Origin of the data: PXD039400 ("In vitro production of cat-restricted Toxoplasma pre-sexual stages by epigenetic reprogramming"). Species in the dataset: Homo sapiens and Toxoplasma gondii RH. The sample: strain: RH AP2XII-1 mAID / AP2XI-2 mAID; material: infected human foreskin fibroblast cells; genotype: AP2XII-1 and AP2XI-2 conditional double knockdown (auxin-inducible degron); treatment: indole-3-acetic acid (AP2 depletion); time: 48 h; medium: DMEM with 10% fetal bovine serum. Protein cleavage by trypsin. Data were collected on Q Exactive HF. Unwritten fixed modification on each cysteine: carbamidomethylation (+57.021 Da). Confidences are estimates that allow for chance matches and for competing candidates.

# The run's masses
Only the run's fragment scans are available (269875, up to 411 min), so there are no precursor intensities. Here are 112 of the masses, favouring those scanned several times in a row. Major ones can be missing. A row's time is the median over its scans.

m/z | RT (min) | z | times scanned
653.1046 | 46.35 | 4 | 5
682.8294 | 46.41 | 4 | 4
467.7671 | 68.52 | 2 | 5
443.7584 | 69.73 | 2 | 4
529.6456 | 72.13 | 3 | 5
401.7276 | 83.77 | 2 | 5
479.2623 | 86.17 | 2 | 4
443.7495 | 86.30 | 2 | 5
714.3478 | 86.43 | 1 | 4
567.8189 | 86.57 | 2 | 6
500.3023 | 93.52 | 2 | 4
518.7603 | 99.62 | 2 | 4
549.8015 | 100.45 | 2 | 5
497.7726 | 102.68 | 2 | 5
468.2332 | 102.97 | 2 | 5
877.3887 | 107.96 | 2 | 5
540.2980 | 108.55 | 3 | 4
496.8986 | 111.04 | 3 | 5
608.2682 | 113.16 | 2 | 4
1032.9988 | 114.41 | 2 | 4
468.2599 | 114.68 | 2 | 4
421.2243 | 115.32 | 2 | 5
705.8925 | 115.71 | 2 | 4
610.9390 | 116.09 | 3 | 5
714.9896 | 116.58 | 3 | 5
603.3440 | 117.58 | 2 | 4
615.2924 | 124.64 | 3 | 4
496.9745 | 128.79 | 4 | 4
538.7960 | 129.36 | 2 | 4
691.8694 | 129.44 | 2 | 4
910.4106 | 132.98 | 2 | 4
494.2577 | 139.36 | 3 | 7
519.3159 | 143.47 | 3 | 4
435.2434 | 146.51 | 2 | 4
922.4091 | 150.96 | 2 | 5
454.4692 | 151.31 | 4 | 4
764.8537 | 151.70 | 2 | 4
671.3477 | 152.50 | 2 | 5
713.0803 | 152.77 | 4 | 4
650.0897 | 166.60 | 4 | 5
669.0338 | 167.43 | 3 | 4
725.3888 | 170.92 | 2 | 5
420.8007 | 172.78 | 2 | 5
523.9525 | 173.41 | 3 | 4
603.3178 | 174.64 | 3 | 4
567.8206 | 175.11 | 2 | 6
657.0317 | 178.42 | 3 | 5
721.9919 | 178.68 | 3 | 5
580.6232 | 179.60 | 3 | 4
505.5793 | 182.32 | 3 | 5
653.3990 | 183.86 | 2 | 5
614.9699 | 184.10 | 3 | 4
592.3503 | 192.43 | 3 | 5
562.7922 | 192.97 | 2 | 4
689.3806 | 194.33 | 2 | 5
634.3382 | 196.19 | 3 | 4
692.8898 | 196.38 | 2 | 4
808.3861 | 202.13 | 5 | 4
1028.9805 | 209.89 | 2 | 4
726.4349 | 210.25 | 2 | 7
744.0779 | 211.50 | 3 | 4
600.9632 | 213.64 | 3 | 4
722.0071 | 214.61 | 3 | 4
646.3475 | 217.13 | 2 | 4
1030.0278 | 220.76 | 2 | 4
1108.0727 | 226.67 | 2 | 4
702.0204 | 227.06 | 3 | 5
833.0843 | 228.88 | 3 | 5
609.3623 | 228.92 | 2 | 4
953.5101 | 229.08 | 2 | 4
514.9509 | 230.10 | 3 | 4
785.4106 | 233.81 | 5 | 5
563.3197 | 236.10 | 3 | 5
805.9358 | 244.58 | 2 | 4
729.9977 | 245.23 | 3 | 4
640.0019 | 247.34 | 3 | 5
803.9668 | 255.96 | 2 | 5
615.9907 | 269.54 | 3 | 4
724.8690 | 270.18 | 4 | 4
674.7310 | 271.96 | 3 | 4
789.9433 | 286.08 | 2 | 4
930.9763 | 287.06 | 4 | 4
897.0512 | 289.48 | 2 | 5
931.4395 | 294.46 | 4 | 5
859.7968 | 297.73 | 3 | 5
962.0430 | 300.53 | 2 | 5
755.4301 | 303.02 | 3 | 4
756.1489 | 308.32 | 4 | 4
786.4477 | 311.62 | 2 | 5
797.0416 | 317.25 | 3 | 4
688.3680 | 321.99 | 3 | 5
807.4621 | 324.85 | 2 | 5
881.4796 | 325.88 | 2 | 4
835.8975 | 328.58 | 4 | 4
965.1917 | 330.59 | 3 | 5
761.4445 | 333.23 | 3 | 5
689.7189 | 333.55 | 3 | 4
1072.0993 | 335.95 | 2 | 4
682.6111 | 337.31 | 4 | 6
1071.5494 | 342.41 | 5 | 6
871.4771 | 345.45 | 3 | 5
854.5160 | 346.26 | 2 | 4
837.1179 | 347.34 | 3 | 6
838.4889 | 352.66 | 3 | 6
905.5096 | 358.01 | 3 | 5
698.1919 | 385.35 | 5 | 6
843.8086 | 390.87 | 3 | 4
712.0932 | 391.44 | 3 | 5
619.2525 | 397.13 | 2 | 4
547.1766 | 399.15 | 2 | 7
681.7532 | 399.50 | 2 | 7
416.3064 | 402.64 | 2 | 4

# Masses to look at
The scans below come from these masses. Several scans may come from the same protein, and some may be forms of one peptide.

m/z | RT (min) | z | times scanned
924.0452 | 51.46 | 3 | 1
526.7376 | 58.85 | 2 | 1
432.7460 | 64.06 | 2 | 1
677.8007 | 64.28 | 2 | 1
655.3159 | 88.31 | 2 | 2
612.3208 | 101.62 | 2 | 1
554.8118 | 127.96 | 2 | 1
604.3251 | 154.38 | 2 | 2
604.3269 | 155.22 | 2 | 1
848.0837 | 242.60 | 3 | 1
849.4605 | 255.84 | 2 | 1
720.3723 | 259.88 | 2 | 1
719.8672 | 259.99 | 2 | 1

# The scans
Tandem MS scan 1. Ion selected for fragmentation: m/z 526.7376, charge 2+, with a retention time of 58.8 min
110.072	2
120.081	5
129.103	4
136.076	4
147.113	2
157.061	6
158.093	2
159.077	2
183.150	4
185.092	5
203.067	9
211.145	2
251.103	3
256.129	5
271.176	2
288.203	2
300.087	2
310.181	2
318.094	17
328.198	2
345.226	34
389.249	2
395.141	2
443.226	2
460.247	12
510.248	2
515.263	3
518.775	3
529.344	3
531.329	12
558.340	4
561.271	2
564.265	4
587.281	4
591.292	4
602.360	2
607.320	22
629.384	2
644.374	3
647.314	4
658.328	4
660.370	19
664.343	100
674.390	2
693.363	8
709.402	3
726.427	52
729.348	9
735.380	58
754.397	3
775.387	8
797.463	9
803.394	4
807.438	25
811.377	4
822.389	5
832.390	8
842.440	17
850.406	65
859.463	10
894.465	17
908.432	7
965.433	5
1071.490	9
Call: SDDAGFDGLR
Assignment confidence: confident
Could also be: -
From: Micronemal protein 1 galectin-like domain-containing protein (BN1205_034010, B9QG92, Toxoplasma gondii)
Peaks accounted for: 120.081: immonium F; 158.093: y1-NH3; 203.067: b2; 271.176: y2-NH3; 288.203: y2; 300.087: b3-H2O; 318.094: b3; 328.198: y3-NH3; 345.226: y3; 443.226: y4-NH3; 460.247: y4; 607.320: y5; 647.314: y6-NH3; 664.343: y6; 735.380: y7; 832.390: y8-H2O; 850.406: y8; 965.433: y9

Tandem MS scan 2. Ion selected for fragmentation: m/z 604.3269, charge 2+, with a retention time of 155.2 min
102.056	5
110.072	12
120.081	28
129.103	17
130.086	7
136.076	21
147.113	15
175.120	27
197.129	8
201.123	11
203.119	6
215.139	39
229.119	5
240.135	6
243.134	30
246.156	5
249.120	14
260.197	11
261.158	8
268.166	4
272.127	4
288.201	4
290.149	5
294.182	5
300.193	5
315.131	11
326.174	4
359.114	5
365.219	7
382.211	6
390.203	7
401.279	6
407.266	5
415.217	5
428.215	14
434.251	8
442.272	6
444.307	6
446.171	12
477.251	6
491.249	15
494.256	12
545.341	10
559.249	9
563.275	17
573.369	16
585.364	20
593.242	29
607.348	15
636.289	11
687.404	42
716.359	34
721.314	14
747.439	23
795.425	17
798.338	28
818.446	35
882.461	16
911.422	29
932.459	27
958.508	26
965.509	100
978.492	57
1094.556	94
Call: IEFMDQAILK
Assignment confidence: confident
Could also be: -
From: Micronemal protein 1 galectin-like domain-containing protein (BN1205_034010, B9QG92, Toxoplasma gondii)
Peaks accounted for: 102.056: immonium E; 120.081: immonium F; 129.103: y1-H2O; 130.086: y1-NH3; 147.113: y1; 215.139: a2; 243.134: b2; 260.197: y2; 315.131: DQA internal; 390.203: b3; 428.215: DQAI internal; 446.171: MDQA internal; 687.404: y6; 818.446: y7; 965.509: y8; 1094.556: y9

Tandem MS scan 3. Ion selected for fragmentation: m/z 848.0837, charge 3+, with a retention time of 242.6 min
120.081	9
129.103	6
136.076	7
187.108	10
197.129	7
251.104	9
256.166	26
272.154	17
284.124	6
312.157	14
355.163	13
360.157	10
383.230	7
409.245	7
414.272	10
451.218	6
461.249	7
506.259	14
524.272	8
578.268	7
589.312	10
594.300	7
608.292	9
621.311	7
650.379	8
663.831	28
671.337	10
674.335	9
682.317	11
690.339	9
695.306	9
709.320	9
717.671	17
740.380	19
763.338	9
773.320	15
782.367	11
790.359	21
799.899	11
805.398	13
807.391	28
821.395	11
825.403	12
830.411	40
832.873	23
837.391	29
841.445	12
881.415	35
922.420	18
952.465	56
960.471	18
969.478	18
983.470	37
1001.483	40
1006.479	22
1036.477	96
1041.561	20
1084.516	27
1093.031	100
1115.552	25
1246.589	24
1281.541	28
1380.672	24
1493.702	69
Call: SVEGRPM(ox)FVSPCVDKSKNPDFK selected as M+2
Assignment confidence: doubtful
Could also be: -
From: Spliceosome associated factor 3, U4/U6 recycling protein (SART3, Q15020, Homo sapiens), if the peptide is right
Peaks accounted for: 120.081: immonium F; 129.103: y1-H2O; 187.108: b2; 355.163: b4-H2O; 506.259: y4; 589.312: y10^2; 682.317: b12^2; 952.465: b17-NH3^2; 1001.483: b9-H2O; 1006.479: y17^2; 1084.516: y18^2

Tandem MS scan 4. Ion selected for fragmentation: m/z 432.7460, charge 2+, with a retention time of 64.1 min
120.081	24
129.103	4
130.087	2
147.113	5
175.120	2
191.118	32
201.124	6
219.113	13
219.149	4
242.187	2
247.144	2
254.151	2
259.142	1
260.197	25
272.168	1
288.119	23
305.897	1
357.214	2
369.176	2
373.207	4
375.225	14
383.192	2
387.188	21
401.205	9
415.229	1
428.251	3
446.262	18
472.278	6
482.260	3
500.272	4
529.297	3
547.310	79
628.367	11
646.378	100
Call: AFVTADLK
Assignment confidence: confident
Could also be: -
From: Micronemal protein 1 galectin-like domain-containing protein (BN1205_034010, B9QG92, Toxoplasma gondii)
Peaks accounted for: 120.081: immonium F; 129.103: y1-H2O; 130.087: y1-NH3; 147.113: y1; 191.118: a2; 201.124: VT internal; 219.113: b2; 219.149: FV-CO internal; 242.187: y2-H2O; 247.144: FV internal; 260.197: y2; 288.119: TAD internal; 357.214: y3-H2O; 375.225: y3; 387.188: VTAD internal; 401.205: TADL internal; 428.251: y4-H2O; 446.262: y4; 529.297: y5-H2O; 547.310: y5; 628.367: y6-H2O; 646.378: y6

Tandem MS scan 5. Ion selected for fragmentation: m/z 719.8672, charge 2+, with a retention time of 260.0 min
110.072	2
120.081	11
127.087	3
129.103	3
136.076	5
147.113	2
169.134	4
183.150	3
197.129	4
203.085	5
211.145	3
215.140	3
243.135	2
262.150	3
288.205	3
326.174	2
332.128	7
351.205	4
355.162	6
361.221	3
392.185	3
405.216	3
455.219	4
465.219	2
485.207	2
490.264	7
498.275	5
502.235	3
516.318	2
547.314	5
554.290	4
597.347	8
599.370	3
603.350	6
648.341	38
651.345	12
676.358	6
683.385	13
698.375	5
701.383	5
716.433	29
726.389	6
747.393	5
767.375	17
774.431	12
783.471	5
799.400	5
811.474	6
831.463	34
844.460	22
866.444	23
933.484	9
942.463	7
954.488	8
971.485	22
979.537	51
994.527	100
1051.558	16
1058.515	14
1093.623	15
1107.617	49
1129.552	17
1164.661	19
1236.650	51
Call: AMEIYDLIESVR
Assignment confidence: confident
Could also be: -
From: Ras family domain containing protein (BN1205_028590, B9PRZ6, Toxoplasma gondii)
Peaks accounted for: 136.076: immonium Y; 203.085: b2; 332.128: b3; 361.221: y3; 392.185: IYD internal; 490.264: y4; 603.350: y5; 716.433: y6; 831.463: y7; 994.527: y8; 1107.617: y9; 1236.650: y10

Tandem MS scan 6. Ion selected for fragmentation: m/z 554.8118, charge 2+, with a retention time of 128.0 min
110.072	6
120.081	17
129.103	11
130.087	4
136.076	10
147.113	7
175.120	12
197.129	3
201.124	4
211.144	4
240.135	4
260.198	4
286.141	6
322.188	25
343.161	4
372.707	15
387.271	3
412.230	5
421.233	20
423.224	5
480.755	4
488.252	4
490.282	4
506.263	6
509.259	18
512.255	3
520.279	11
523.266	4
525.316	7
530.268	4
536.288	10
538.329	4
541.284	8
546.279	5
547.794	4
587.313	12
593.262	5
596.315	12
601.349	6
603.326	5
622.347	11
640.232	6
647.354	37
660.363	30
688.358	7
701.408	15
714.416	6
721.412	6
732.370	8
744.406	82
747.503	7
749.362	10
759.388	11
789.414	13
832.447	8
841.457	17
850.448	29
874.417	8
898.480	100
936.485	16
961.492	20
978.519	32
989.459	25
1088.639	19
Call: LPGPPPLDFR
Assignment confidence: confident
Could also be: -
From: DUF2423 domain-containing protein (BN1205_052540, B9QHB7, Toxoplasma gondii)
Peaks accounted for: 120.081: immonium F; 175.120: y1; 211.144: b2; 322.188: y2; 372.707: y6^2; 412.230: y7-H2O^2; 421.233: y7^2; 423.224: PPLD internal; 520.279: PPPLD internal; 647.354: y5; 744.406: y6; 841.457: y7; 898.480: y8

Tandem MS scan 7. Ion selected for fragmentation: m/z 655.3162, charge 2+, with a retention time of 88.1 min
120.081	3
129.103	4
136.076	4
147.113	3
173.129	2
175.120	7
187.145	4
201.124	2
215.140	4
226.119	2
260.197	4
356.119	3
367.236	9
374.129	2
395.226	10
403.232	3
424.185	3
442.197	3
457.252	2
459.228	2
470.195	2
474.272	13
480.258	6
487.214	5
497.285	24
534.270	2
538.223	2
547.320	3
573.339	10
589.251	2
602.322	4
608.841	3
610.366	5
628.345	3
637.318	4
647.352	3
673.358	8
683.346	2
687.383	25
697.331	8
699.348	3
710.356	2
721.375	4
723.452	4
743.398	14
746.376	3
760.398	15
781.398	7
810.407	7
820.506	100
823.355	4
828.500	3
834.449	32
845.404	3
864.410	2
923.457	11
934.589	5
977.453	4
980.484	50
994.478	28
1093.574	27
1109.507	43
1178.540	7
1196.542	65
Call: ISDCFNVAIDR
Assignment confidence: confident
Could also be: -
From: Micronemal protein 1 galectin-like domain-containing protein (BN1205_034010, B9QG92, Toxoplasma gondii)
Peaks accounted for: 120.081: immonium F; 173.129: a2; 175.120: y1; 201.124: b2; 403.232: y3; 474.272: y4; 573.339: y5; 687.383: y6; 834.449: y7; 977.453: y8-NH3; 994.478: y8; 1109.507: y9; 1178.540: y10-H2O; 1196.542: y10

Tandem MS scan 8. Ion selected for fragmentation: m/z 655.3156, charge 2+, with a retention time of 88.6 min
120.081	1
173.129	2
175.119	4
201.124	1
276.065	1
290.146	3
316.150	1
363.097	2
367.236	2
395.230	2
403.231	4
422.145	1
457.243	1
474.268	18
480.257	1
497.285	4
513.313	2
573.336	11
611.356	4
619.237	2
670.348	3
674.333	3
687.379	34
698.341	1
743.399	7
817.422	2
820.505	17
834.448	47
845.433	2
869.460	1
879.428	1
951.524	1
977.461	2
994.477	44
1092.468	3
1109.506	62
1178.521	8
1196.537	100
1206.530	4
Same precursor as scan 7. Recurring here: scan 7's y3, y4, y5, y6, y7, y8, y9 and y10.
Call: ISDCFNVAIDR
Assignment confidence: confident
Could also be: -
From: Micronemal protein 1 galectin-like domain-containing protein (BN1205_034010, B9QG92, Toxoplasma gondii)
Peaks accounted for: 120.081: immonium F; 173.129: a2; 175.119: y1; 201.124: b2; 276.065: DC internal; 290.146: y2; 316.150: b3; 363.097: SDC internal; 403.231: y3; 457.243: y4-NH3; 474.268: y4; 573.336: y5; 670.348: y6-NH3; 687.379: y6; 817.422: y7-NH3; 834.448: y7; 977.461: y8-NH3; 994.477: y8; 1109.506: y9; 1178.521: y10-H2O; 1196.537: y10

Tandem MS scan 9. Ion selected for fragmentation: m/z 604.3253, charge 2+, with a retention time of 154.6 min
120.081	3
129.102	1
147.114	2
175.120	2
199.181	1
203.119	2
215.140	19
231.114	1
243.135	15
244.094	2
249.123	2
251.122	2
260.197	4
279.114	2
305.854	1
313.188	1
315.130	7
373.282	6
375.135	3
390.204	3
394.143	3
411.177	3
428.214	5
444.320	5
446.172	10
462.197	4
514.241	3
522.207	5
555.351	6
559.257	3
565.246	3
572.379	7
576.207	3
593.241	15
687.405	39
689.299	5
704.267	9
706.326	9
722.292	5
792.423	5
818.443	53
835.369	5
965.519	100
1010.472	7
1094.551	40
The same precursor as scan 2. The peaks in common include scan 2's b2, b3, y1, y2, y6, y7, y8 and y9.
Call: IEFMDQAILK
Assignment confidence: confident
Could also be: -
From: Micronemal protein 1 galectin-like domain-containing protein (BN1205_034010, B9QG92, Toxoplasma gondii)
Peaks accounted for: 120.081: immonium F; 129.102: y1-H2O; 147.114: y1; 215.140: a2; 243.135: b2; 244.094: DQ internal; 260.197: y2; 313.188: QAI internal; 315.130: DQA internal; 373.282: y3; 375.135: MDQ internal; 390.204: b3; 394.143: FMD internal; 428.214: DQAI internal; 444.320: y4; 446.172: MDQA internal; 522.207: FMDQ internal; 555.351: y5-NH3; 572.379: y5; 687.405: y6; 818.443: y7; 835.369: b7; 965.519: y8; 1094.551: y9

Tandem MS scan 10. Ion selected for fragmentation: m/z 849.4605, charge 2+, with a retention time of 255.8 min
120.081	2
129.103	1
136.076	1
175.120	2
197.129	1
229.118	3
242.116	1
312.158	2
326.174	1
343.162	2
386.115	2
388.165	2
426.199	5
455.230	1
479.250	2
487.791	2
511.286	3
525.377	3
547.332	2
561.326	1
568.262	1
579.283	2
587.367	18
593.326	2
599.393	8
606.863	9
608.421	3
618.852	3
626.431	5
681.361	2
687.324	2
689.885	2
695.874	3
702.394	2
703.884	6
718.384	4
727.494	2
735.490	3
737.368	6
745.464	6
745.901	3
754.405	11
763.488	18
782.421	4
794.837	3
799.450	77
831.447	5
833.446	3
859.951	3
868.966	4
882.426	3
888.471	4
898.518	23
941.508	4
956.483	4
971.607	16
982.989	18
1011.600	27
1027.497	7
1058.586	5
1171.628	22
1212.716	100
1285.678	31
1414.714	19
Call: ALVENCLVPDLWIR
Assignment confidence: confident
Could also be: -
From: Spliceosome associated factor 3, U4/U6 recycling protein (SART3, Q15020, Homo sapiens)
Peaks accounted for: 175.120: y1; 197.129: VP internal; 229.118: VE internal; 312.158: VPD internal; 326.174: PDL internal; 343.162: VEN internal; 388.165: NCL internal; 587.367: y4; 687.324: b6; 702.394: y5; 782.421: y6-NH3; 799.450: y6; 898.518: y7; 1011.600: y8; 1171.628: y9; 1285.678: y10; 1414.714: y11

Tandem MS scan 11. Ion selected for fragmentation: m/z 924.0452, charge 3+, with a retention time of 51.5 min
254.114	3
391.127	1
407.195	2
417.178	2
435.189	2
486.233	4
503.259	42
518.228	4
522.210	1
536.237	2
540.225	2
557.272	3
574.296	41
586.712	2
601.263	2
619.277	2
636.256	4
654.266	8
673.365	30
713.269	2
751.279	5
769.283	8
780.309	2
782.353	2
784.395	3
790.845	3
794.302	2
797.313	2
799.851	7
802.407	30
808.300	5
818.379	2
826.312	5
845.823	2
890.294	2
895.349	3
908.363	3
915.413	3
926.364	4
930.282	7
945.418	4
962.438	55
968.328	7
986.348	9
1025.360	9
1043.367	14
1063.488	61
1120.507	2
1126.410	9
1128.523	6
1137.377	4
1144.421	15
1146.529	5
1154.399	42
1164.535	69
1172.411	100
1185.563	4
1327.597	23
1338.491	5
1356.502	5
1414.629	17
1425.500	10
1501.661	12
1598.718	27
Call: ELCHNN(deam)GCGEPSSYTTCEVAPSGSR
Assignment confidence: confident
Could also be: -
From: Micronemal protein 1 galectin-like domain-containing protein (BN1205_034010, B9QG92, Toxoplasma gondii)
Peaks accounted for: 391.127: TCE internal; 435.189: PSSY internal; 486.233: y5-NH3; 503.259: y5; 522.210: b4-H2O; 536.237: PSSYT internal; 540.225: b4; 557.272: y6-NH3; 574.296: y6; 586.712: b10^2; 636.256: b5-H2O; 654.266: b5; 673.365: y7; 713.269: b13-H2O^2; 751.279: b6-H2O; 784.395: y8-H2O; 802.407: y8; 808.300: b7-H2O; 826.312: b7; 945.418: y9-NH3; 962.438: y9; 968.328: b8-H2O; 986.348: b8; 1025.360: b9-H2O; 1043.367: b9; 1063.488: y10; 1144.421: a10; 1146.529: y11-H2O; 1154.399: b10-H2O; 1164.535: y11; 1172.411: b10; 1327.597: y12; 1338.491: b12-H2O; 1356.502: b12; 1414.629: y13; 1501.661: y14; 1598.718: y15

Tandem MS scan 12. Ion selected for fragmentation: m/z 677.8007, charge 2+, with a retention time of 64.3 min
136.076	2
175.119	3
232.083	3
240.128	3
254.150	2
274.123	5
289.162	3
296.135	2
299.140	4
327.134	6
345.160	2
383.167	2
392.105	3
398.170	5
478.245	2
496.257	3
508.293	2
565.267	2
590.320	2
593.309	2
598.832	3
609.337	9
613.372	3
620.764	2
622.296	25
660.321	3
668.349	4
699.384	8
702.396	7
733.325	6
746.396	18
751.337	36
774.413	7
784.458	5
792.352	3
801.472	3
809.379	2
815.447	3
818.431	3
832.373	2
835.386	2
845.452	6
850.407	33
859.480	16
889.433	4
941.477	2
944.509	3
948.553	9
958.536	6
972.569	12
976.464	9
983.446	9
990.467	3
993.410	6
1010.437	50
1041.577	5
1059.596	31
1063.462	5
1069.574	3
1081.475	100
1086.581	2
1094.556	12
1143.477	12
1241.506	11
Call: LCACVEGFENR
Assignment confidence: confident
Could also be: -
From: Micronemal protein 1 galectin-like domain-containing protein (BN1205_034010, B9QG92, Toxoplasma gondii)
Peaks accounted for: 175.119: y1; 274.123: b2; 289.162: y2; 345.160: b3; 392.105: CAC internal; 622.296: y5; 733.325: y6-H2O; 751.337: y6; 850.407: y7; 993.410: y8-NH3; 1010.437: y8; 1063.462: y9-H2O; 1081.475: y9; 1241.506: y10
Likely interfering peptide: TGHSLLHTLYGR (2+, m/z 677.87): 296.135: b3; 383.167: b4; 508.293: y4; 609.337: b6; 746.396: b7; 859.480: y7; 972.569: y8; 1059.596: y9

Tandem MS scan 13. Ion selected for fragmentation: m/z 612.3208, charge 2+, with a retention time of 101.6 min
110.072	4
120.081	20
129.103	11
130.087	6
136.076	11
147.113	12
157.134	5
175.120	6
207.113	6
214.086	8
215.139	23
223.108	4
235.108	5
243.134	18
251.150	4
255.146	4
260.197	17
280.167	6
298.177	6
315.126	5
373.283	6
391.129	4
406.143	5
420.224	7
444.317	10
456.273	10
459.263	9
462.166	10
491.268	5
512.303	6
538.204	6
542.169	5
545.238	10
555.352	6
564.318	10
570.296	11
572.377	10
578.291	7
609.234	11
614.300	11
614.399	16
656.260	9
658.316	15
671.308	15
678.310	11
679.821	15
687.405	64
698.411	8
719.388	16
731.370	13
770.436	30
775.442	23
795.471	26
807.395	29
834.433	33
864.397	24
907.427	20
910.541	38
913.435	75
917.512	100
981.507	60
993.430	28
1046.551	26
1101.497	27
Relative to scan 2, this peptide measures about 15.99 Da heavier. The peaks in common include that scan's b2, y1, y2 and y6. Shifted by that mass: that scan's y7 to 834.433, y8 to 981.507.
Call: IEFM(ox)DQAILK
Assignment confidence: confident
Could also be: -
From: Micronemal protein 1 galectin-like domain-containing protein (BN1205_034010, B9QG92, Toxoplasma gondii)
Peaks accounted for: 120.081: immonium F; 129.103: y1-H2O; 130.087: y1-NH3; 147.113: y1; 215.139: a2; 243.134: b2; 260.197: y2; 373.283: y3; 391.129: M(ox)DQ internal; 444.317: y4; 462.166: M(ox)DQA internal; 555.352: y5-NH3; 572.377: y5; 687.405: y6; 770.436: y7-CH4SO; 834.433: y7; 917.512: y8-CH4SO; 981.507: y8; 1046.551: y9-CH4SO

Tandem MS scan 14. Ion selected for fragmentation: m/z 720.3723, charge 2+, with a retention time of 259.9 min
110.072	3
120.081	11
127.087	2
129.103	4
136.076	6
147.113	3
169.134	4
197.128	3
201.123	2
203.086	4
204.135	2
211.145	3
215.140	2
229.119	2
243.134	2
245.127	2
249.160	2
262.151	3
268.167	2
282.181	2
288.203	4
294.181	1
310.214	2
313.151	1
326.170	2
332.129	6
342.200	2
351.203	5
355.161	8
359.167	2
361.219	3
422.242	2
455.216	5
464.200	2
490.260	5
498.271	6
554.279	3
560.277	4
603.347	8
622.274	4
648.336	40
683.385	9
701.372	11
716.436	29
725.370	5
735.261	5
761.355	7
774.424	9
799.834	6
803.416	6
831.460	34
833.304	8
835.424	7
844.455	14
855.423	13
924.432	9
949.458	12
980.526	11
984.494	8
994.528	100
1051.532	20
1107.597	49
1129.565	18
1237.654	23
Call: AMEIYDLIESVR selected as M+1
Assignment confidence: confident
Could also be: -
From: Ras family domain containing protein (BN1205_028590, B9PRZ6, Toxoplasma gondii)
Peaks accounted for: 136.076: immonium Y; 201.123: DL-CO internal; 203.086: b2; 215.140: EI-CO internal; 229.119: DL internal; 243.134: EI internal; 332.129: b3; 361.219: y3; 490.260: y4; 603.347: y5; 716.436: y6; 831.460: y7; 949.458: b8; 994.528: y8; 1107.597: y9

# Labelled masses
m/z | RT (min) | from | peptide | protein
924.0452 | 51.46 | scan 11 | ELCHNN(deam)GCGEPSSYTTCEVAPSGSR | Micronemal protein 1 galectin-like domain-containing protein (B9QG92)
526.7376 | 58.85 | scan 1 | SDDAGFDGLR | Micronemal protein 1 galectin-like domain-containing protein (B9QG92)
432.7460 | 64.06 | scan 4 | AFVTADLK | Micronemal protein 1 galectin-like domain-containing protein (B9QG92)
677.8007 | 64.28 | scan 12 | LCACVEGFENR | Micronemal protein 1 galectin-like domain-containing protein (B9QG92)
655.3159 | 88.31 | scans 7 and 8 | ISDCFNVAIDR | Micronemal protein 1 galectin-like domain-containing protein (B9QG92)
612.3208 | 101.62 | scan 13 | IEFM(ox)DQAILK | Micronemal protein 1 galectin-like domain-containing protein (B9QG92)
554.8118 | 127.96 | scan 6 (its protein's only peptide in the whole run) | LPGPPPLDFR | DUF2423 domain-containing protein (B9QHB7) (rests on one peptide)
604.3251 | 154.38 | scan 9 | IEFMDQAILK | Micronemal protein 1 galectin-like domain-containing protein (B9QG92)
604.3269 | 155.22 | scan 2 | IEFMDQAILK | Micronemal protein 1 galectin-like domain-containing protein (B9QG92)
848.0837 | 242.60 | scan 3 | SVEGRPM(ox)FVSPCVDKSKNPDFK selected as M+2 (only a guess) | SART3, if the peptide is right
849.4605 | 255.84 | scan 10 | ALVENCLVPDLWIR | SART3
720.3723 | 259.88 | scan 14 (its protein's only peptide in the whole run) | AMEIYDLIESVR selected as M+1 | Ras family domain containing protein (B9PRZ6) (rests on one peptide)
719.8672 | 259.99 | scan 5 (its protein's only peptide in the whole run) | AMEIYDLIESVR | Ras family domain containing protein (B9PRZ6) (rests on one peptide)

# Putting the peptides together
- Scans 1, 2, 4, 7, 8, 9, 11, 12 and 13: 6 peptides of Micronemal protein 1 galectin-like domain-containing protein (BN1205_034010, B9QG92, Toxoplasma gondii). These scans cover residues 43-78, 218-227, 241-251 and 326-343 of its 348 residues.